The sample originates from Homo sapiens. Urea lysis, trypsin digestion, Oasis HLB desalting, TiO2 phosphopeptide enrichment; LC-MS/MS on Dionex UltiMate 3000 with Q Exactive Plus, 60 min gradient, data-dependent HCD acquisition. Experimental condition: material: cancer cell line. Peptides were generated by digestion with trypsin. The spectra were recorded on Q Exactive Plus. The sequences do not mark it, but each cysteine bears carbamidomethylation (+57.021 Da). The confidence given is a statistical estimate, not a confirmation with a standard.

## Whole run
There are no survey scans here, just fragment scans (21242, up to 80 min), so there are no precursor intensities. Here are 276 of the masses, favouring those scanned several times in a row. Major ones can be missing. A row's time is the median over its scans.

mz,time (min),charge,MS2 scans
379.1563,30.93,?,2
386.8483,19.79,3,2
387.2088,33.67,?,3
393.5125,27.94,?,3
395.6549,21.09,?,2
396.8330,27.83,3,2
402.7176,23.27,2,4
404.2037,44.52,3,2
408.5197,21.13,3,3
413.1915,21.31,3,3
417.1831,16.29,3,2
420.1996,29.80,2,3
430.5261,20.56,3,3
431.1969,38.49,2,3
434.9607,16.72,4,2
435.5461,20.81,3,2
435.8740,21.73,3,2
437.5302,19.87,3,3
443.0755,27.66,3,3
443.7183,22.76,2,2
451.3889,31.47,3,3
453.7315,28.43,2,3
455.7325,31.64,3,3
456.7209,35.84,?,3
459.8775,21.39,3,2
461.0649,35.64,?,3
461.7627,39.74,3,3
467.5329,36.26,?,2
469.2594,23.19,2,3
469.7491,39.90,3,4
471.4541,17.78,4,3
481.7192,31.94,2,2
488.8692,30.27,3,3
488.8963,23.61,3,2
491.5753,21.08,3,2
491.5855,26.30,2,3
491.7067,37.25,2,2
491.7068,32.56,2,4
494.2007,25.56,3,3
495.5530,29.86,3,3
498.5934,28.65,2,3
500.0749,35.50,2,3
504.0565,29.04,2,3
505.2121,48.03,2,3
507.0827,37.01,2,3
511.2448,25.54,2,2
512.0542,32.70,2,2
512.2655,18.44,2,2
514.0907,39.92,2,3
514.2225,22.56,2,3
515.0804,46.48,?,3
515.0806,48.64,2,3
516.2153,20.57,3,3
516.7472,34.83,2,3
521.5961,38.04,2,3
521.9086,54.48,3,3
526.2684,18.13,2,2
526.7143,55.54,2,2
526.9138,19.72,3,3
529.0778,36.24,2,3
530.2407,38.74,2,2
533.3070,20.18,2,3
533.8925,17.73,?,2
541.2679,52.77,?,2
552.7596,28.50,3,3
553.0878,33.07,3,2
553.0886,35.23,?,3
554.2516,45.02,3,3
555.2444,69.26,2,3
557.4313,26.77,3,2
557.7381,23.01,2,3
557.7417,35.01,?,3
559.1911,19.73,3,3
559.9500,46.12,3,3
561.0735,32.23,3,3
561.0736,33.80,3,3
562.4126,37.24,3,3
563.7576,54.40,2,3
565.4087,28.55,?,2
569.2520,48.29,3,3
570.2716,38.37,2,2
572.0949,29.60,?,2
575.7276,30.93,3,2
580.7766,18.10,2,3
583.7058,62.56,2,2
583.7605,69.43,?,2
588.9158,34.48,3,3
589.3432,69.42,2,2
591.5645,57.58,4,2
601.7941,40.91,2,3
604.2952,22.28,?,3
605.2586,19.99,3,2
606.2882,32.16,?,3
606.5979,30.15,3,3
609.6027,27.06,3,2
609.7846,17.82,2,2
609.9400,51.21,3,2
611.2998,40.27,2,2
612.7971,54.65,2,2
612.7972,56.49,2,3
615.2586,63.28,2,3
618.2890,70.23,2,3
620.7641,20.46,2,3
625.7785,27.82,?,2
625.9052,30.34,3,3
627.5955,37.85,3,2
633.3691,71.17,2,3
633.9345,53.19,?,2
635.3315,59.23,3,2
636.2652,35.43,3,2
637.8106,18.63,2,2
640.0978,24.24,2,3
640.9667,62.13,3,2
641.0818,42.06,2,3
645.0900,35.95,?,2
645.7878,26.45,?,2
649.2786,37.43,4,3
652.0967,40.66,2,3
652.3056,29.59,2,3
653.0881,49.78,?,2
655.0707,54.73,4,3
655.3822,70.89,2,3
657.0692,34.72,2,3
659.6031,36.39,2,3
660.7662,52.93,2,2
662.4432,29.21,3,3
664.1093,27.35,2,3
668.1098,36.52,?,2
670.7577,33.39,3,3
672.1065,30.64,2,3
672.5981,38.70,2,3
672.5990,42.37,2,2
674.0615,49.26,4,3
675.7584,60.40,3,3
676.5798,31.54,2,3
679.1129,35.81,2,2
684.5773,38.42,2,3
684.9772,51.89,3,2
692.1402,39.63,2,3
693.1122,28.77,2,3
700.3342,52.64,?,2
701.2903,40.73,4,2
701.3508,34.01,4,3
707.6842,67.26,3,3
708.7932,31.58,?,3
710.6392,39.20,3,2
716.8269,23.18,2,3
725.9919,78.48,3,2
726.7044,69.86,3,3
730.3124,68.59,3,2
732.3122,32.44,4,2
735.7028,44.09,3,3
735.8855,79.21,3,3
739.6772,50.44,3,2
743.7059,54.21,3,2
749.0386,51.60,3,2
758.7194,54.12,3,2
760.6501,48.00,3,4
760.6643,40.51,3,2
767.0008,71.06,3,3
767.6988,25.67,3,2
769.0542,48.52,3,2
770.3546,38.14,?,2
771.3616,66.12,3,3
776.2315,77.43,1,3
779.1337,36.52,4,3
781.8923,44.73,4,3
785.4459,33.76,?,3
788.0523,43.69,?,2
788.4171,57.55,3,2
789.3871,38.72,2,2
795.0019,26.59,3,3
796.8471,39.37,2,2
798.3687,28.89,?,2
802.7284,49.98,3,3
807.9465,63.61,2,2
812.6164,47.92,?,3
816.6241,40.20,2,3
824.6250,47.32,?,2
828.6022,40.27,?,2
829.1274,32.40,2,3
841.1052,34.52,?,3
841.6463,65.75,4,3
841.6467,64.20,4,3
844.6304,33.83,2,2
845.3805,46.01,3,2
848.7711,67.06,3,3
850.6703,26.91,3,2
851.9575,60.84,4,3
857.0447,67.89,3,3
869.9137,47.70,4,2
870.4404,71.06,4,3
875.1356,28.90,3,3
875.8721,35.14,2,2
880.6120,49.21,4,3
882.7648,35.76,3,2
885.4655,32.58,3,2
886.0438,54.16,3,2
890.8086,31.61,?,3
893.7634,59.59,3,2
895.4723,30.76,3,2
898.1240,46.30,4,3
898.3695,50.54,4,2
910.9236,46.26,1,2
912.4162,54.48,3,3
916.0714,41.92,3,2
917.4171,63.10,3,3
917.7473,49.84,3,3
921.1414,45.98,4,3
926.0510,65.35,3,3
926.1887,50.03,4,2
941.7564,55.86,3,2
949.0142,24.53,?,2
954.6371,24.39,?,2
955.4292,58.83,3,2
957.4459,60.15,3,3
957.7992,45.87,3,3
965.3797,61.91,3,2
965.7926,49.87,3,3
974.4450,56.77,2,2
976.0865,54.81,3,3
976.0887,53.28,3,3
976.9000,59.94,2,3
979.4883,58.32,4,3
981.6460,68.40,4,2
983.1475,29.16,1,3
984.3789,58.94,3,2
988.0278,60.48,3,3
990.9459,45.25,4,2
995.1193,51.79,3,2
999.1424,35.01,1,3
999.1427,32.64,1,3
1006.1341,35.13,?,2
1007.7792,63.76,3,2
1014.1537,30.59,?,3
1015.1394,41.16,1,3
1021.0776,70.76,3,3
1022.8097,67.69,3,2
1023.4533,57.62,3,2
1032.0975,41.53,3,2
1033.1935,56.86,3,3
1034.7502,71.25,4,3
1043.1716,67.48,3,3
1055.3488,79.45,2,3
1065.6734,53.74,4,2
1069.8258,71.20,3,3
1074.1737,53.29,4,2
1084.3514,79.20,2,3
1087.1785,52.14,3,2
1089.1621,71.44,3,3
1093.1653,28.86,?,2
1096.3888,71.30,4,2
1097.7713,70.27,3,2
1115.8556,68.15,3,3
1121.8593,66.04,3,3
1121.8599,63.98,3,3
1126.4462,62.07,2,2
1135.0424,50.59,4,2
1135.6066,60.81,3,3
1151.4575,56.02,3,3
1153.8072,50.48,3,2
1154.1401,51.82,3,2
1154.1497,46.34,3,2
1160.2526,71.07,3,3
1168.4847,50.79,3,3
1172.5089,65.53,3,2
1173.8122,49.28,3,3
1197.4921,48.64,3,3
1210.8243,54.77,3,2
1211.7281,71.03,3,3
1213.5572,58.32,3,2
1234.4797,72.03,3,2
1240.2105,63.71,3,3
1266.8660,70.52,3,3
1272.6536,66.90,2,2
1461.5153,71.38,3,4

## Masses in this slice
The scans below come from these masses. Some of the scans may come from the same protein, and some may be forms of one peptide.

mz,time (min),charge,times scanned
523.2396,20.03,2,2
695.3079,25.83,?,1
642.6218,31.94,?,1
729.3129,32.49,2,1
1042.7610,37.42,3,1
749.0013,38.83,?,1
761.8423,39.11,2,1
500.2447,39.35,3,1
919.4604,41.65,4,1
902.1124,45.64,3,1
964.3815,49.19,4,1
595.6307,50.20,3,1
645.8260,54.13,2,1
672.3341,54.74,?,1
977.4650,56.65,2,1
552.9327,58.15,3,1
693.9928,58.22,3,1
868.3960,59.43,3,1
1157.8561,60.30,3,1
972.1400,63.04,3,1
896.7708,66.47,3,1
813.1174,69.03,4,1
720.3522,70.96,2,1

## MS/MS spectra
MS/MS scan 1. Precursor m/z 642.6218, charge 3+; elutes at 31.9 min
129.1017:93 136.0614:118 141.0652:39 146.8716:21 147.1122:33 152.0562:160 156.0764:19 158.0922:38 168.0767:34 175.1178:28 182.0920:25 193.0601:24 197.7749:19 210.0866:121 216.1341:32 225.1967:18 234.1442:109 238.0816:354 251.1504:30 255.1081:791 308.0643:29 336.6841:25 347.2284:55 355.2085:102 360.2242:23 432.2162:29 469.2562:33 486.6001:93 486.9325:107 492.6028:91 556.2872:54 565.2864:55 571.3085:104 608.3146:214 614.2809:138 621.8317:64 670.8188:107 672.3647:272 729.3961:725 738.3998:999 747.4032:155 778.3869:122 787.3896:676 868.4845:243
Rank 1: S[+79.9663]ANPTRPSS[+79.9663]PVTSHISK - 0.95
From: Ubiquitin carboxyl-terminal hydrolase BAP1 (BAP1, Q92560)
Assigned peaks:
147.1122 → y1+
234.1442 → y2+
347.2284 → y3+
672.3647 → y6+
336.6841 → y6++
868.4845 → y8+
787.3896 → y14++
129.1017 → y1-H2O+
216.1341 → y2-H2O+
469.2562 → y9-H3PO4++
738.3998 → y14-H3PO4++
778.3869 → y14-H2O++
141.0652 → b2-H3PO4+
255.1081 → b3-H3PO4+
251.1504 → internal HI
355.2085 → internal PTR

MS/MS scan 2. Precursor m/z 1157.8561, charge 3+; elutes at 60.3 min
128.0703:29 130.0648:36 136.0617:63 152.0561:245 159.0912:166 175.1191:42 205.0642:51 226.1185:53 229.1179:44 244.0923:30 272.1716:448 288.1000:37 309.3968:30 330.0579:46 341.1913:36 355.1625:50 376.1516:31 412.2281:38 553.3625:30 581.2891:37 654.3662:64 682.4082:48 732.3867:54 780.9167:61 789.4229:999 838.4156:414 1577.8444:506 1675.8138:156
Rank 1: VEM[+15.9949]GTSSQNDVDMSWIPQETLNQINKAS[+79.9663]PR - 0.90
From: Translocon-associated protein subunit alpha (SSR1, P43307)
Assigned peaks:
175.1191 → y1+
272.1716 → y2+
1675.8138 → y14+
838.4156 → y14++
229.1179 → b2+
376.1516 → b3+
341.1913 → y3-H3PO4+
412.2281 → y4-H3PO4+
654.3662 → y6-H3PO4+
1577.8444 → y14-H3PO4+
789.4229 → y14-H3PO4++
205.0642 → internal M[+15.9949]G
226.1185 → internal PQ
355.1625 → internal PQE
159.0912 → immonium W

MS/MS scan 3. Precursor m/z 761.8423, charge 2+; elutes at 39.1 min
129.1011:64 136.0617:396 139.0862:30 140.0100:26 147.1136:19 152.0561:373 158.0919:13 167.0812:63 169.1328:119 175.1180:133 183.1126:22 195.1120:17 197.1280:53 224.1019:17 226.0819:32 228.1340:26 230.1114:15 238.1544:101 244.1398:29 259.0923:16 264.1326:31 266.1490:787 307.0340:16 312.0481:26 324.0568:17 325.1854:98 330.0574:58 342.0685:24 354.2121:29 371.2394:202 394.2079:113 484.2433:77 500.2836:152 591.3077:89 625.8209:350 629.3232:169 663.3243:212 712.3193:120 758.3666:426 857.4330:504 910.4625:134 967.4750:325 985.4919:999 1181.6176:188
Rank 1: SSS[+79.9663]PVQVEEEPVR - 0.95
From: Phosphatase and actin regulator 4 (PHACTR4, Q8IZ21)
Assigned peaks:
175.1180 → y1+
371.2394 → y3+
500.2836 → y4+
629.3232 → y5+
758.3666 → y6+
857.4330 → y7+
985.4919 → y8+
1181.6176 → y10+
591.3077 → y10++
342.0685 → b3+
158.0919 → y1-NH3+
354.2121 → y3-NH3+
967.4750 → y8-H2O+
484.2433 → y8-H2O++
625.8209 → y11-H3PO4++
324.0568 → b3-H2O+
169.1328 → internal PV-CO
197.1280 → internal PV
228.1340 → internal VQ
259.0923 → internal EE
325.1854 → internal PVQ

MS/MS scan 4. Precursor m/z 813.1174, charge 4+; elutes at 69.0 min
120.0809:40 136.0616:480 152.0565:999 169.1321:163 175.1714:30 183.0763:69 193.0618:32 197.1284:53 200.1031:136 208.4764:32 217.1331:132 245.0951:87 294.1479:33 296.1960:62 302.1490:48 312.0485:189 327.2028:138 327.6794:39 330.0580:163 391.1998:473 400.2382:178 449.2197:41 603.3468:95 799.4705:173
Rank 1: AQPFGFIDS[+79.9663]DTDAEEERIPAT[+79.9663]PVVIPM[+15.9949]K - 0.35; or AQPFGFIDSDT[+79.9663]DAEEERIPAT[+79.9663]PVVIPM[+15.9949]K - 0.20; or AQPFGFIDS[+79.9663]DT[+79.9663]DAEEERIPATPVVIPM[+15.9949]K - 0.05
Too few site-determining ions to place the modification firmly.
From: Mediator of DNA damage checkpoint protein 1 (MDC1, Q14676), if the peptide is right
Assigned peaks, assuming the first:
294.1479 → y2+
391.1998 → y3+
603.3468 → y5+
799.4705 → y7+
400.2382 → y7++
200.1031 → b2+
327.2028 → y3-CH4SO+
183.0763 → b2-NH3+
296.1960 → internal PVV
302.1490 → internal PFG
449.2197 → internal PFGF
120.0809 → immonium F

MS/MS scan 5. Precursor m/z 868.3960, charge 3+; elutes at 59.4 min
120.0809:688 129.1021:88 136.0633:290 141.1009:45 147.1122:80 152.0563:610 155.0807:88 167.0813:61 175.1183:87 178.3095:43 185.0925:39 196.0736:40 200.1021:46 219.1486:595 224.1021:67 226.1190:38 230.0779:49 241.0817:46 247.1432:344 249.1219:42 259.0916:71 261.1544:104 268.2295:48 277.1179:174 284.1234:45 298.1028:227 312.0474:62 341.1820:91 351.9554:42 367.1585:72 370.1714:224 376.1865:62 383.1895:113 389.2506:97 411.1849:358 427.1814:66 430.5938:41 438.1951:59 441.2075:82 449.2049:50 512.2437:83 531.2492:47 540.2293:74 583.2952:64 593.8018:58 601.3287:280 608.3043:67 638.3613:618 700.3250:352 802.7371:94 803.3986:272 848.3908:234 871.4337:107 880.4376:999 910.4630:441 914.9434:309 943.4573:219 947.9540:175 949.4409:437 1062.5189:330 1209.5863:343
Rank 1: VFEEATS[+79.9663]PGPDLAFLTSCPDKNK - 0.98
From: Protein FAM117A (FAM117A, Q9C073)
Assigned peaks:
147.1122 → y1+
261.1544 → y2+
389.2506 → y3+
601.3287 → y5+
848.3908 → y7+
949.4409 → y8+
1062.5189 → y9+
1209.5863 → y10+
803.3986 → y14++
880.4376 → y16++
247.1432 → b2+
376.1865 → b3+
129.1021 → y1-H2O+
871.4337 → y16-H2O++
914.9434 → y17-H3PO4++
219.1486 → a2+
155.0807 → internal PG
241.0817 → internal EE-H2O
249.1219 → internal FE-CO
259.0916 → internal EE
277.1179 → internal FE
341.1820 → internal PDK
367.1585 → internal PGPD
383.1895 → internal GPDL
120.0809 → immonium F

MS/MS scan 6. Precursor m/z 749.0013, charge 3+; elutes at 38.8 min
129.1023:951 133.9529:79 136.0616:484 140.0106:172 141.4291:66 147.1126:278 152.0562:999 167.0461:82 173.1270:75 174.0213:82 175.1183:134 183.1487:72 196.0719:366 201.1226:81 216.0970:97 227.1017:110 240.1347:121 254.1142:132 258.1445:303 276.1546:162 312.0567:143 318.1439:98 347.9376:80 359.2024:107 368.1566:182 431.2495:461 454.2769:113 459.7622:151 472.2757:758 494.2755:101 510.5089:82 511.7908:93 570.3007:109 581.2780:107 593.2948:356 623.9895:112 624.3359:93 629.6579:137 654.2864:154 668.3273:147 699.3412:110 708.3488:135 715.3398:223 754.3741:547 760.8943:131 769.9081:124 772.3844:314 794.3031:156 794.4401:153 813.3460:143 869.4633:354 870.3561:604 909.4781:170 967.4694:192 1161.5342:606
Rank 1: GSS[+79.9663]PSIRPIQGSQGSSS[+79.9663]PVEK - 0.55; or GSS[+79.9663]PSIRPIQGSQGSS[+79.9663]SPVEK - 0.10; or GS[+79.9663]SPSIRPIQGSQGSSS[+79.9663]PVEK - 0.10; or GSS[+79.9663]PSIRPIQGSQGS[+79.9663]SSPVEK - 0.05
Too few site-determining ions to place the modification firmly.
From: Ubiquitin carboxyl-terminal hydrolase BAP1 (BAP1, Q92560)
Assigned peaks, assuming the first:
147.1126 → y1+
276.1546 → y2+
472.2757 → y4+
813.3460 → y7+
870.3561 → y8+
967.4694 → y18++
312.0567 → b3+
129.1023 → y1-H2O+
258.1445 → y2-H2O+
772.3844 → y8-H3PO4+
454.2769 → internal PSIR

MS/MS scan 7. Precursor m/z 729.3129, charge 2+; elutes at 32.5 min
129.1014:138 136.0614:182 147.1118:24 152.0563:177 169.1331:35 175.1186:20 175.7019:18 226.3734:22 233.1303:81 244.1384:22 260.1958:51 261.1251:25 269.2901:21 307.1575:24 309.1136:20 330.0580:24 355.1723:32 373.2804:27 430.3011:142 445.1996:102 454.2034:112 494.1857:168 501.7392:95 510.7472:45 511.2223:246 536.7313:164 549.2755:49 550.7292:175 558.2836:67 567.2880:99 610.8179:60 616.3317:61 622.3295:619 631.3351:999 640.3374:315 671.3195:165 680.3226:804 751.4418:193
Rank 1: SRES[+79.9663]S[+79.9663]PSHGLLK - 0.50; or S[+79.9663]RESS[+79.9663]PSHGLLK - 0.35; or S[+79.9663]RES[+79.9663]SPSHGLLK - 0.10
Too few site-determining ions to place the modification firmly.
From: Deubiquitinating protein VCPIP1 (VCPIP1, Q96JH7)
Assigned peaks, assuming the first:
147.1118 → y1+
260.1958 → y2+
373.2804 → y3+
430.3011 → y4+
751.4418 → y7+
244.1384 → b2+
129.1014 → y1-H2O+
355.1723 → b3-H2O+
494.1857 → b9-H3PO4++
550.7292 → b10-H3PO4++
680.3226 → p-H3PO4++

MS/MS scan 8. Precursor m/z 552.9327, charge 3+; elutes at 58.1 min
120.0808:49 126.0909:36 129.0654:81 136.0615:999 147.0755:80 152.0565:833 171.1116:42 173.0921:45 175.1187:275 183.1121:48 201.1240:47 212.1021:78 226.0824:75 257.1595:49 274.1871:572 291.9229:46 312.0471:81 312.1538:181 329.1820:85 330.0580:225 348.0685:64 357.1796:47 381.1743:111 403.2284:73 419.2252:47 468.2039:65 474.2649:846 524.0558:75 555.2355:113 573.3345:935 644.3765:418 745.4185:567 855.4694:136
Rank 1: SS[+79.9663]SLESLQTAVAEVR - 0.25; or S[+79.9663]SSLESLQTAVAEVR - 0.25; or SSSLES[+79.9663]LQTAVAEVR - 0.25; or SSS[+79.9663]LESLQTAVAEVR - 0.20
Too few site-determining ions to place the modification firmly.
From: Partitioning defective 3 homolog B (PARD3B, Q8TEW8)
Assigned peaks, assuming the first:
175.1187 → y1+
274.1871 → y2+
403.2284 → y3+
474.2649 → y4+
573.3345 → y5+
644.3765 → y6+
745.4185 → y7+
257.1595 → y2-NH3+
855.4694 → y8-H2O+
357.1796 → b4-H3PO4+
171.1116 → internal AV
173.0921 → internal TA
183.1121 → internal SL-H2O
201.1240 → internal SL
329.1820 → internal SLQ

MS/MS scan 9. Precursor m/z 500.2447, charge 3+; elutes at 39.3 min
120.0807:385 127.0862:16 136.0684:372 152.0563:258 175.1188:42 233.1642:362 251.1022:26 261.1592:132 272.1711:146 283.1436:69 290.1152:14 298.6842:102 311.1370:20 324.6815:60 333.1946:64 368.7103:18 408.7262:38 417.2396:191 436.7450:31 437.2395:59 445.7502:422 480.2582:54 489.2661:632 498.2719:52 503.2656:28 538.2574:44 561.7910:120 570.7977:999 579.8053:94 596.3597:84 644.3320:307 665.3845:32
Rank 1: IFYSGPAS[+79.9663]PARPR - 0.65
From: ATPase family AAA domain-containing protein 2 (ATAD2, Q6PL18), if the peptide is right
Assigned peaks:
175.1188 → y1+
272.1711 → y2+
596.3597 → y5+
298.6842 → y5++
538.2574 → y10++
261.1592 → b2+
665.3845 → y6-H3PO4+
333.1946 → y6-H3PO4++
368.7103 → y7-H3PO4++
417.2396 → y8-H3PO4++
445.7502 → y9-H3PO4++
489.2661 → y10-H3PO4++
570.7977 → y11-H3PO4++
644.3320 → y12-H3PO4++
233.1642 → a2+
251.1022 → internal YS
283.1436 → internal FY-CO
311.1370 → internal FY
120.0807 → immonium F

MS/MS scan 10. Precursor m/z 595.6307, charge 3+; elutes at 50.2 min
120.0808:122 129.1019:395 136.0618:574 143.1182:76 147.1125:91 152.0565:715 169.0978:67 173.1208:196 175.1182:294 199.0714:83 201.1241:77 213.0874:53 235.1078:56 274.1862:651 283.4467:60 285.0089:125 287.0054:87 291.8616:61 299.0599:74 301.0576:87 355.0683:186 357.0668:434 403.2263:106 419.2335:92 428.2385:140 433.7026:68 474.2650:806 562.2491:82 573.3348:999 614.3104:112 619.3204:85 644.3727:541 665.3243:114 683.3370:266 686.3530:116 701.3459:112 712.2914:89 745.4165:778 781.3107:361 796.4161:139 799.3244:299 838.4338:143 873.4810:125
Rank 1: KSSS[+79.9663]LESLQTAVAEVR - 0.40; or KSS[+79.9663]SLESLQTAVAEVR - 0.30; or KS[+79.9663]SSLESLQTAVAEVR - 0.25
Too few site-determining ions to place the modification firmly.
From: Partitioning defective 3 homolog B (PARD3B, Q8TEW8)
Assigned peaks, assuming the first:
175.1182 → y1+
274.1862 → y2+
403.2263 → y3+
474.2650 → y4+
573.3348 → y5+
644.3727 → y6+
745.4165 → y7+
873.4810 → y8+
712.2914 → b6+
799.3244 → b7+
428.2385 → y8-H2O++
614.3104 → b6-H3PO4+
701.3459 → b7-H3PO4+
781.3107 → b7-H2O+
562.2491 → b10-H2O++
201.1241 → internal SL

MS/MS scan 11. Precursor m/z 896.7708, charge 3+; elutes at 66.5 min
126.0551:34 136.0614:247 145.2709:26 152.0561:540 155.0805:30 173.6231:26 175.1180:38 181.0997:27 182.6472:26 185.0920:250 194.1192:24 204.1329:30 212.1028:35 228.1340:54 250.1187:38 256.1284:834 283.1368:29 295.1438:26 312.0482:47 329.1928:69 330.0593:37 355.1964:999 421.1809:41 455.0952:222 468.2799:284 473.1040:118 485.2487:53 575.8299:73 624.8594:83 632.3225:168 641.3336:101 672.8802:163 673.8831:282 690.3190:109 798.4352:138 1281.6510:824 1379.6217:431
Rank 1: [+42.0106]-AAAVLSGPSAGSAAGVPGGTGGLSAVS[+79.9663]SGPR - 0.50; or [+42.0106]-AAAVLSGPSAGSAAGVPGGTGGLSAVSS[+79.9663]GPR - 0.35
Too few site-determining ions to place the modification firmly.
From: Proline-, glutamic acid- and leucine-rich protein 1 (PELP1, Q8IZL8)
Assigned peaks, assuming the first:
175.1180 → y1+
329.1928 → y3+
1379.6217 → y15+
690.3190 → y15++
185.0920 → b2+
256.1284 → b3+
355.1964 → b4+
468.2799 → b5+
485.2487 → y5-H3PO4+
1281.6510 → y15-H3PO4+
641.3336 → y15-H3PO4++
228.1340 → a3+
155.0805 → internal GP
212.1028 → internal PGG

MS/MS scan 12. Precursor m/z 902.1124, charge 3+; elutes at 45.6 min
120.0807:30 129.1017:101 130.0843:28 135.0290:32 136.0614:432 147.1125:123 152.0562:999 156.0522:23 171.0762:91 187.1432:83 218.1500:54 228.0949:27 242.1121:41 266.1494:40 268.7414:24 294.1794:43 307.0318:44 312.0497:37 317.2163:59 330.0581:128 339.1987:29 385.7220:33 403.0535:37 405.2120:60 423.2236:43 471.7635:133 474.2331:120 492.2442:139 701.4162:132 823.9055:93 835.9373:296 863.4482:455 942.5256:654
Rank 1: QPLTS[+79.9663]PGSVSPSRDSSVPGSPSSIVAK - 0.45; or QPLTSPGSVS[+79.9663]PSRDSSVPGSPSSIVAK - 0.30; or QPLTSPGS[+79.9663]VSPSRDSSVPGSPSSIVAK - 0.10
Too few site-determining ions to place the modification firmly.
From: Dematin (DMTN, Q08495)
Assigned peaks, assuming the first:
147.1125 → y1+
218.1500 → y2+
317.2163 → y3+
701.4162 → y7+
942.5256 → y10+
471.7635 → y10++
835.9373 → y17++
339.1987 → b3+
129.1017 → y1-H2O+
130.0843 → y1-NH3+
294.1794 → y6-NH3++
385.7220 → y8-H2O++
423.2236 → b4-NH3+
242.1121 → internal PGS

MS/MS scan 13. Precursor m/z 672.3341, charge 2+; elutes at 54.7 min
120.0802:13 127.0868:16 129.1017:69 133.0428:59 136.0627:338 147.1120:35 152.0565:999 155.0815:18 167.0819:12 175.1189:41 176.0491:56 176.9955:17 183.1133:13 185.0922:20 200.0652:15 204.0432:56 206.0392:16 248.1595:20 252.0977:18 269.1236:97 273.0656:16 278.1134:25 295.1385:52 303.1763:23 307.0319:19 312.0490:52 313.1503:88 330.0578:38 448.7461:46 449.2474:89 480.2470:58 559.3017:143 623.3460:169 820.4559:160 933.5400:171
Rank 1: TT[+79.9663]QIINITMTK - 0.55; or T[+79.9663]TQIINITMTK - 0.40
Too few site-determining ions to place the modification firmly.
From: Nuclear mitotic apparatus protein 1 (NUMA1, Q14980)
Assigned peaks, assuming the first:
147.1120 → y1+
248.1595 → y2+
480.2470 → y4+
820.4559 → y7+
933.5400 → y8+
129.1017 → y1-H2O+
185.0922 → b2-H3PO4+
313.1503 → b3-H3PO4+
623.3460 → p-H3PO4++

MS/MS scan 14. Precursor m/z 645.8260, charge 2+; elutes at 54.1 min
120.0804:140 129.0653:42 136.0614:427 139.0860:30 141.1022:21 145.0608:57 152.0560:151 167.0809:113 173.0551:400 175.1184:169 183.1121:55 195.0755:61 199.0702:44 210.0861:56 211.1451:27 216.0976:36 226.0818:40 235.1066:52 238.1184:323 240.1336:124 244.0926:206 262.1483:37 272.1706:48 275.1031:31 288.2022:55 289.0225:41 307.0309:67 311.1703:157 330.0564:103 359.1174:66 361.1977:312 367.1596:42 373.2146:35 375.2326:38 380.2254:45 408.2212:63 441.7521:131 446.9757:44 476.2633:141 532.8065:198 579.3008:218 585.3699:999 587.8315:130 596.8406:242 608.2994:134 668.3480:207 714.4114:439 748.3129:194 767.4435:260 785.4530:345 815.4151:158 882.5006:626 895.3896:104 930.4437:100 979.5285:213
Rank 1: AGLS[+79.9663]PAEPLLSR - 0.99
From: Mediator of RNA polymerase II transcription subunit 26 (MED26, O95402)
Assigned peaks:
175.1184 → y1+
262.1483 → y2+
375.2326 → y3+
585.3699 → y5+
714.4114 → y6+
785.4530 → y7+
882.5006 → y8+
441.7521 → y8++
129.0653 → b2+
767.4435 → y7-H2O+
476.2633 → y9-H3PO4++
532.8065 → y10-H3PO4++
311.1703 → b4-H3PO4+
408.2212 → b5-H3PO4+
608.2994 → b7-H3PO4+
596.8406 → p-H3PO4++
211.1451 → internal PL

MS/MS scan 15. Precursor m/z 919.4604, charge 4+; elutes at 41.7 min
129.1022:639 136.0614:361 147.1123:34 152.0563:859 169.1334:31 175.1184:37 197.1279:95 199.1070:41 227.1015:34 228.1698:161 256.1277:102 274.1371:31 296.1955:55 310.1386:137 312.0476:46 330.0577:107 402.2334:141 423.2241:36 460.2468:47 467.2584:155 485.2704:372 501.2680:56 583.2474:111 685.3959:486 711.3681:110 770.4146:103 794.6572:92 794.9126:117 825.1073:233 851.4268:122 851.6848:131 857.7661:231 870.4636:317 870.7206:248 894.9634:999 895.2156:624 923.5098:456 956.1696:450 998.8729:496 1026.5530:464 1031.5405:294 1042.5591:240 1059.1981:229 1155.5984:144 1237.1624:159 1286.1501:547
Rank 1: SSVKT[+79.9663]PEPVVPTAPELRPSTSTDRPVT[+79.9663]PKPTSR - 0.45; or SSVKT[+79.9663]PEPVVPTAPELRPSTS[+79.9663]TDRPVTPKPTSR - 0.10; or SSVKT[+79.9663]PEPVVPTAPELRPS[+79.9663]TSTDRPVTPKPTSR - 0.10; or SSVKT[+79.9663]PEPVVPTAPELRPSTST[+79.9663]DRPVTPKPTSR - 0.05
Too few site-determining ions to place the modification firmly.
From: Mediator of DNA damage checkpoint protein 1 (MDC1, Q14676), if the peptide is right
Assigned peaks, assuming the first:
175.1184 → y1+
460.2468 → y4+
685.3959 → y6+
1286.1501 → y23++
857.7661 → y23+++
956.1696 → y26+++
1031.5405 → y28+++
274.1371 → b3+
402.2334 → b4+
583.2474 → b5+
1237.1624 → y23-H3PO4++
256.1277 → b3-H2O+
485.2704 → b5-H3PO4+
711.3681 → b7-H3PO4+
894.9634 → p-H3PO4++++
296.1955 → internal PVV
423.2241 → internal PEPV
895.2156 → p-H3PO4++++ M+1

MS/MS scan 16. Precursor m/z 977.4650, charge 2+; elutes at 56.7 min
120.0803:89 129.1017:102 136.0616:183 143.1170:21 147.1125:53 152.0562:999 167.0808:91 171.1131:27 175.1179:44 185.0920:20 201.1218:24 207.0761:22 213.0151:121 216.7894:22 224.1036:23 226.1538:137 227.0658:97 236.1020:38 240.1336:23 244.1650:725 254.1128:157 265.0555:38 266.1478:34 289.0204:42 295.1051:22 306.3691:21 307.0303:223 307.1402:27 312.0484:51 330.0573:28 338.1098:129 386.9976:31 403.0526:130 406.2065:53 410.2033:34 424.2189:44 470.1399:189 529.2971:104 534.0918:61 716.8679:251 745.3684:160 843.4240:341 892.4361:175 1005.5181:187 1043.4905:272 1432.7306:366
Rank 1: VAS[+79.9663]PSPSGSVLFTDEGVPK - 0.95
From: Isoform 2 of NADH dehydrogenase [ubiquinone] flavoprotein 3, mitochondrial (NDUFV3, P56181-2)
Assigned peaks:
147.1125 → y1+
244.1650 → y2+
529.2971 → y5+
745.3684 → y7+
892.4361 → y8+
1005.5181 → y9+
1432.7306 → y14+
716.8679 → y14++
171.1131 → b2+
338.1098 → b3+
129.1017 → y1-H2O+
226.1538 → y2-H2O+
843.4240 → y17-H3PO4++
240.1336 → b3-H3PO4+
424.2189 → b5-H3PO4+
143.1170 → a2+
167.0808 → internal PS-H2O
185.0920 → internal PS
265.0555 → internal S[+79.9663]P
120.0803 → immonium F

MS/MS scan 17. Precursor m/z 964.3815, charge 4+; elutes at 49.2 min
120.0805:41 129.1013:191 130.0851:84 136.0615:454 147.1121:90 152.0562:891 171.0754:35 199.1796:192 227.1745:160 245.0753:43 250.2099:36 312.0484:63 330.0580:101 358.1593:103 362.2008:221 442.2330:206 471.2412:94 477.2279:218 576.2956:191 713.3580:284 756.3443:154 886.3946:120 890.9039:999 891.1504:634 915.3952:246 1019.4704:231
Rank 1: ILDELDKDDSTHESLS[+79.9663]QES[+79.9663]ES[+79.9663]EEDGIHVDSQK - 0.20; or ILDELDKDDSTHES[+79.9663]LSQES[+79.9663]ES[+79.9663]EEDGIHVDSQK - 0.10; or ILDELDKDDSTHES[+79.9663]LS[+79.9663]QESES[+79.9663]EEDGIHVDSQK - 0.10; or ILDELDKDDSTHES[+79.9663]LS[+79.9663]QES[+79.9663]ESEEDGIHVDSQK - 0.10
Too few site-determining ions to place the modification firmly.
From: RNA polymerase II-associated protein 3 (RPAP3, Q9H6T3), if the peptide is right
Assigned peaks, assuming the first:
147.1121 → y1+
362.2008 → y3+
477.2279 → y4+
576.2956 → y5+
713.3580 → y6+
442.2330 → y8++
227.1745 → b2+
471.2412 → b4+
756.3443 → b13++
129.1013 → y1-H2O+
130.0851 → y1-NH3+
890.9039 → b16-H3PO4++
1019.4704 → b18-H3PO4++
199.1796 → a2+
245.0753 → internal DE
358.1593 → internal LDE

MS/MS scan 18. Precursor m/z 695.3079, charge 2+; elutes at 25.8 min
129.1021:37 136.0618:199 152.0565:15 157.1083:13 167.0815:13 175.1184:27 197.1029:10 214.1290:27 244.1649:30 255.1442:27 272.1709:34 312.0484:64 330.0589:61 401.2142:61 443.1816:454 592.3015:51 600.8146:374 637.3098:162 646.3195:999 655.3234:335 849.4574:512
Rank 1: RGCS[+79.9663]PPAPAGSPR - 0.90
From: Protein FAM117A (FAM117A, Q9C073)
Assigned peaks:
175.1184 → y1+
272.1709 → y2+
849.4574 → y9+
214.1290 → b2+
157.1083 → y1-H2O+
255.1442 → y2-NH3+
197.1029 → b2-NH3+
443.1816 → b4-H3PO4+
646.3195 → p-H3PO4++

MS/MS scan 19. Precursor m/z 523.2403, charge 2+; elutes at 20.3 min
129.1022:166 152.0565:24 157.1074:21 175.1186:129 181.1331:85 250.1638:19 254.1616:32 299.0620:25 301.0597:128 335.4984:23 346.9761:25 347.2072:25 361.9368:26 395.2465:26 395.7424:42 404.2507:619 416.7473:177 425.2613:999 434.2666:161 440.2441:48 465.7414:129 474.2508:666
Rank 1: no confident match

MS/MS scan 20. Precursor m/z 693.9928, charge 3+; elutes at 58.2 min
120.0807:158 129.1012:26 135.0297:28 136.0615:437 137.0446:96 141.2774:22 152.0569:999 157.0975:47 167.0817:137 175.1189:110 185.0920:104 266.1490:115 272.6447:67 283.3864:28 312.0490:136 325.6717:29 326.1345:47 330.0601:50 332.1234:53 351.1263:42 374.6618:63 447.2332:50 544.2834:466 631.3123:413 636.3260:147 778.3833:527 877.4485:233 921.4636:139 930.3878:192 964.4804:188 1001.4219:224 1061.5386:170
Rank 1: [-17.0265]-QAPFRS[+79.9663]PTAPSVFSPTGNR - 0.85
From: Negative elongation factor A (NELFA, Q9H3P2)
Assigned peaks:
175.1189 → y1+
447.2332 → y4+
544.2834 → y5+
272.6447 → y5++
631.3123 → y6+
778.3833 → y7+
877.4485 → y8+
964.4804 → y9+
1061.5386 → y10+
930.3878 → b8-H2O+
921.4636 → b9-H3PO4+
1001.4219 → b9-H2O+
157.0975 → internal PS-CO
167.0817 → internal PS-H2O
185.0920 → internal PS
120.0807 → immonium F

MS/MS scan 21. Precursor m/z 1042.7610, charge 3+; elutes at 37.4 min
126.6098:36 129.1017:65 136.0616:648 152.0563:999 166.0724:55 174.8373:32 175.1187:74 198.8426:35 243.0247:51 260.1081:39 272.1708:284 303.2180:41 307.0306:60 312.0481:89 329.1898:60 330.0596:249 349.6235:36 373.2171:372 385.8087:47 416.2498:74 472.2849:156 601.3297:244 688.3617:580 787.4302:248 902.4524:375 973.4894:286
Rank 1: KVTSPSSSSSSSSSDSES[+79.9663]DDEADVSEVTPR - 0.15; or KVTSPS[+79.9663]SSSSSSSSDSESDDEADVSEVTPR - 0.10; or KVTSPSSSSSSSSSDS[+79.9663]ESDDEADVSEVTPR - 0.10; or KVTSPSS[+79.9663]SSSSSSSDSESDDEADVSEVTPR - 0.05
Too few site-determining ions to place the modification firmly.
From: Isoform 2 of NADH dehydrogenase [ubiquinone] flavoprotein 3, mitochondrial (NDUFV3, P56181-2), if the peptide is right
Assigned peaks, assuming the first:
175.1187 → y1+
272.1708 → y2+
373.2171 → y3+
472.2849 → y4+
601.3297 → y5+
688.3617 → y6+
787.4302 → y7+
902.4524 → y8+
973.4894 → y9+
416.2498 → b4+

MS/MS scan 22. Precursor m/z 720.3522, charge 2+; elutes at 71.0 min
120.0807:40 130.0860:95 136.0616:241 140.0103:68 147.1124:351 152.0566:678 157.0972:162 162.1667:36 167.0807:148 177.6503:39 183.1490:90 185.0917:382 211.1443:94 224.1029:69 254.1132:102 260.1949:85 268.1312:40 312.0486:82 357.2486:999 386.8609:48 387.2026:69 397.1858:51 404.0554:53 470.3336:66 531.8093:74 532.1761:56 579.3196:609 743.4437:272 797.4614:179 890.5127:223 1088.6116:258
Rank 1: SPS[+79.9663]PTFSWLPLK - 0.98
From: Choline-phosphate cytidylyltransferase B (PCYT1B, Q9Y5K3)
Assigned peaks:
147.1124 → y1+
260.1949 → y2+
357.2486 → y3+
470.3336 → y4+
743.4437 → y6+
890.5127 → y7+
1088.6116 → y9+
185.0917 → b2+
130.0860 → y1-NH3+
579.3196 → y10-H3PO4++
167.0807 → b2-H2O+
254.1132 → b3-H3PO4+
532.1761 → b5-H2O+
157.0972 → a2+
183.1490 → internal LP-CO
211.1443 → internal LP
387.2026 → internal SWL
120.0807 → immonium F

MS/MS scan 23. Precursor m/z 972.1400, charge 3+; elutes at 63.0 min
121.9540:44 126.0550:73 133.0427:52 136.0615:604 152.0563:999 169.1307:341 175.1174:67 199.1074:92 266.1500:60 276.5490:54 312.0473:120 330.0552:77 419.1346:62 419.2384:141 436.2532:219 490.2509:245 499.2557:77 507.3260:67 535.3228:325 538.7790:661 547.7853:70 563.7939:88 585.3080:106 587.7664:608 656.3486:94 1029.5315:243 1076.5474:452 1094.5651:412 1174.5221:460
Rank 1: VPPLQPMGPTCPTPAPVPPPEAPS[+79.9663]PFR - 0.90
From: Proline-, glutamic acid- and leucine-rich protein 1 (PELP1, Q8IZL8)
Assigned peaks:
175.1174 → y1+
419.2384 → y3+
1174.5221 → y10+
587.7664 → y10++
535.3228 → b5+
585.3080 → y5-H3PO4+
656.3486 → y6-H3PO4+
490.2509 → y9-H3PO4++
1076.5474 → y10-H3PO4+
538.7790 → y10-H3PO4++
169.1307 → a2+
507.3260 → a5+
199.1074 → internal PT
266.1500 → internal PAP
436.2532 → internal PPLQ
133.0427 → immonium C(cam)

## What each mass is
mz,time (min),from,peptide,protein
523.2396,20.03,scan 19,not assigned,-
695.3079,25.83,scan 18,RGCS[+79.9663]PPAPAGSPR,FAM117A
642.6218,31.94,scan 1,S[+79.9663]ANPTRPSS[+79.9663]PVTSHISK,BAP1
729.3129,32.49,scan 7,SRES[+79.9663]S[+79.9663]PSHGLLK (site uncertain),VCPIP1
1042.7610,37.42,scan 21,KVTSPSSSSSSSSSDSES[+79.9663]DDEADVSEVTPR (only a guess),"NDUFV3, if the peptide is right"
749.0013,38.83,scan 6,GSS[+79.9663]PSIRPIQGSQGSSS[+79.9663]PVEK (site uncertain),BAP1
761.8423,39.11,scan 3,SSS[+79.9663]PVQVEEEPVR,PHACTR4
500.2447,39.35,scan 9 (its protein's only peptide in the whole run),IFYSGPAS[+79.9663]PARPR (uncertain),"ATAD2, if the peptide is right (rests on one peptide)"
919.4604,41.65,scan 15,SSVKT[+79.9663]PEPVVPTAPELRPSTSTDRPVT[+79.9663]PKPTSR (only a guess),"MDC1, if the peptide is right"
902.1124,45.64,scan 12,QPLTS[+79.9663]PGSVSPSRDSSVPGSPSSIVAK (site uncertain),DMTN
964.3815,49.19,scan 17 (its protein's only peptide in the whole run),ILDELDKDDSTHESLS[+79.9663]QES[+79.9663]ES[+79.9663]EEDGIHVDSQK (only a guess),"RPAP3, if the peptide is right (rests on one peptide)"
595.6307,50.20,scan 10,KSSS[+79.9663]LESLQTAVAEVR (site uncertain),PARD3B
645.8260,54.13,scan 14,AGLS[+79.9663]PAEPLLSR,MED26
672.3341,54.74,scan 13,TT[+79.9663]QIINITMTK (site uncertain),NUMA1
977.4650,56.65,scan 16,VAS[+79.9663]PSPSGSVLFTDEGVPK,NDUFV3
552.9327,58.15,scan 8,SS[+79.9663]SLESLQTAVAEVR (site uncertain),PARD3B
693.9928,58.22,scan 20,[-17.0265]-QAPFRS[+79.9663]PTAPSVFSPTGNR,NELFA
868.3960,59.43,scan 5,VFEEATS[+79.9663]PGPDLAFLTSCPDKNK,FAM117A
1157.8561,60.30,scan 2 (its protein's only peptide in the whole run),VEM[+15.9949]GTSSQNDVDMSWIPQETLNQINKAS[+79.9663]PR,SSR1 (rests on one peptide)
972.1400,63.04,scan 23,VPPLQPMGPTCPTPAPVPPPEAPS[+79.9663]PFR,PELP1
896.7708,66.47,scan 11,[+42.0106]-AAAVLSGPSAGSAAGVPGGTGGLSAVS[+79.9663]SGPR (site uncertain),PELP1
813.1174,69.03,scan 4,AQPFGFIDS[+79.9663]DTDAEEERIPAT[+79.9663]PVVIPM[+15.9949]K (only a guess),"MDC1, if the peptide is right"
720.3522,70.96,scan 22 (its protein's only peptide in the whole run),SPS[+79.9663]PTFSWLPLK,PCYT1B (rests on one peptide)

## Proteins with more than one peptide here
- Scans 1 and 6: 2 peptides of Ubiquitin carboxyl-terminal hydrolase BAP1 (BAP1, Q92560). These scans cover residues 513-529 and 581-601 of its 729 residues.
- Scans 5 and 18: 2 peptides of Protein FAM117A (FAM117A, Q9C073). These scans cover residues 26-38 and 349-371 of its 453 residues.
- Scans 8 and 10: 2 peptides of Partitioning defective 3 homolog B (PARD3B, Q8TEW8). These scans cover residues 743-758 of its 1205 residues.
- Scans 11 and 23: 2 peptides of Proline-, glutamic acid- and leucine-rich protein 1 (PELP1, Q8IZL8). These scans cover residues 2-32 and 635-661 of its 1130 residues.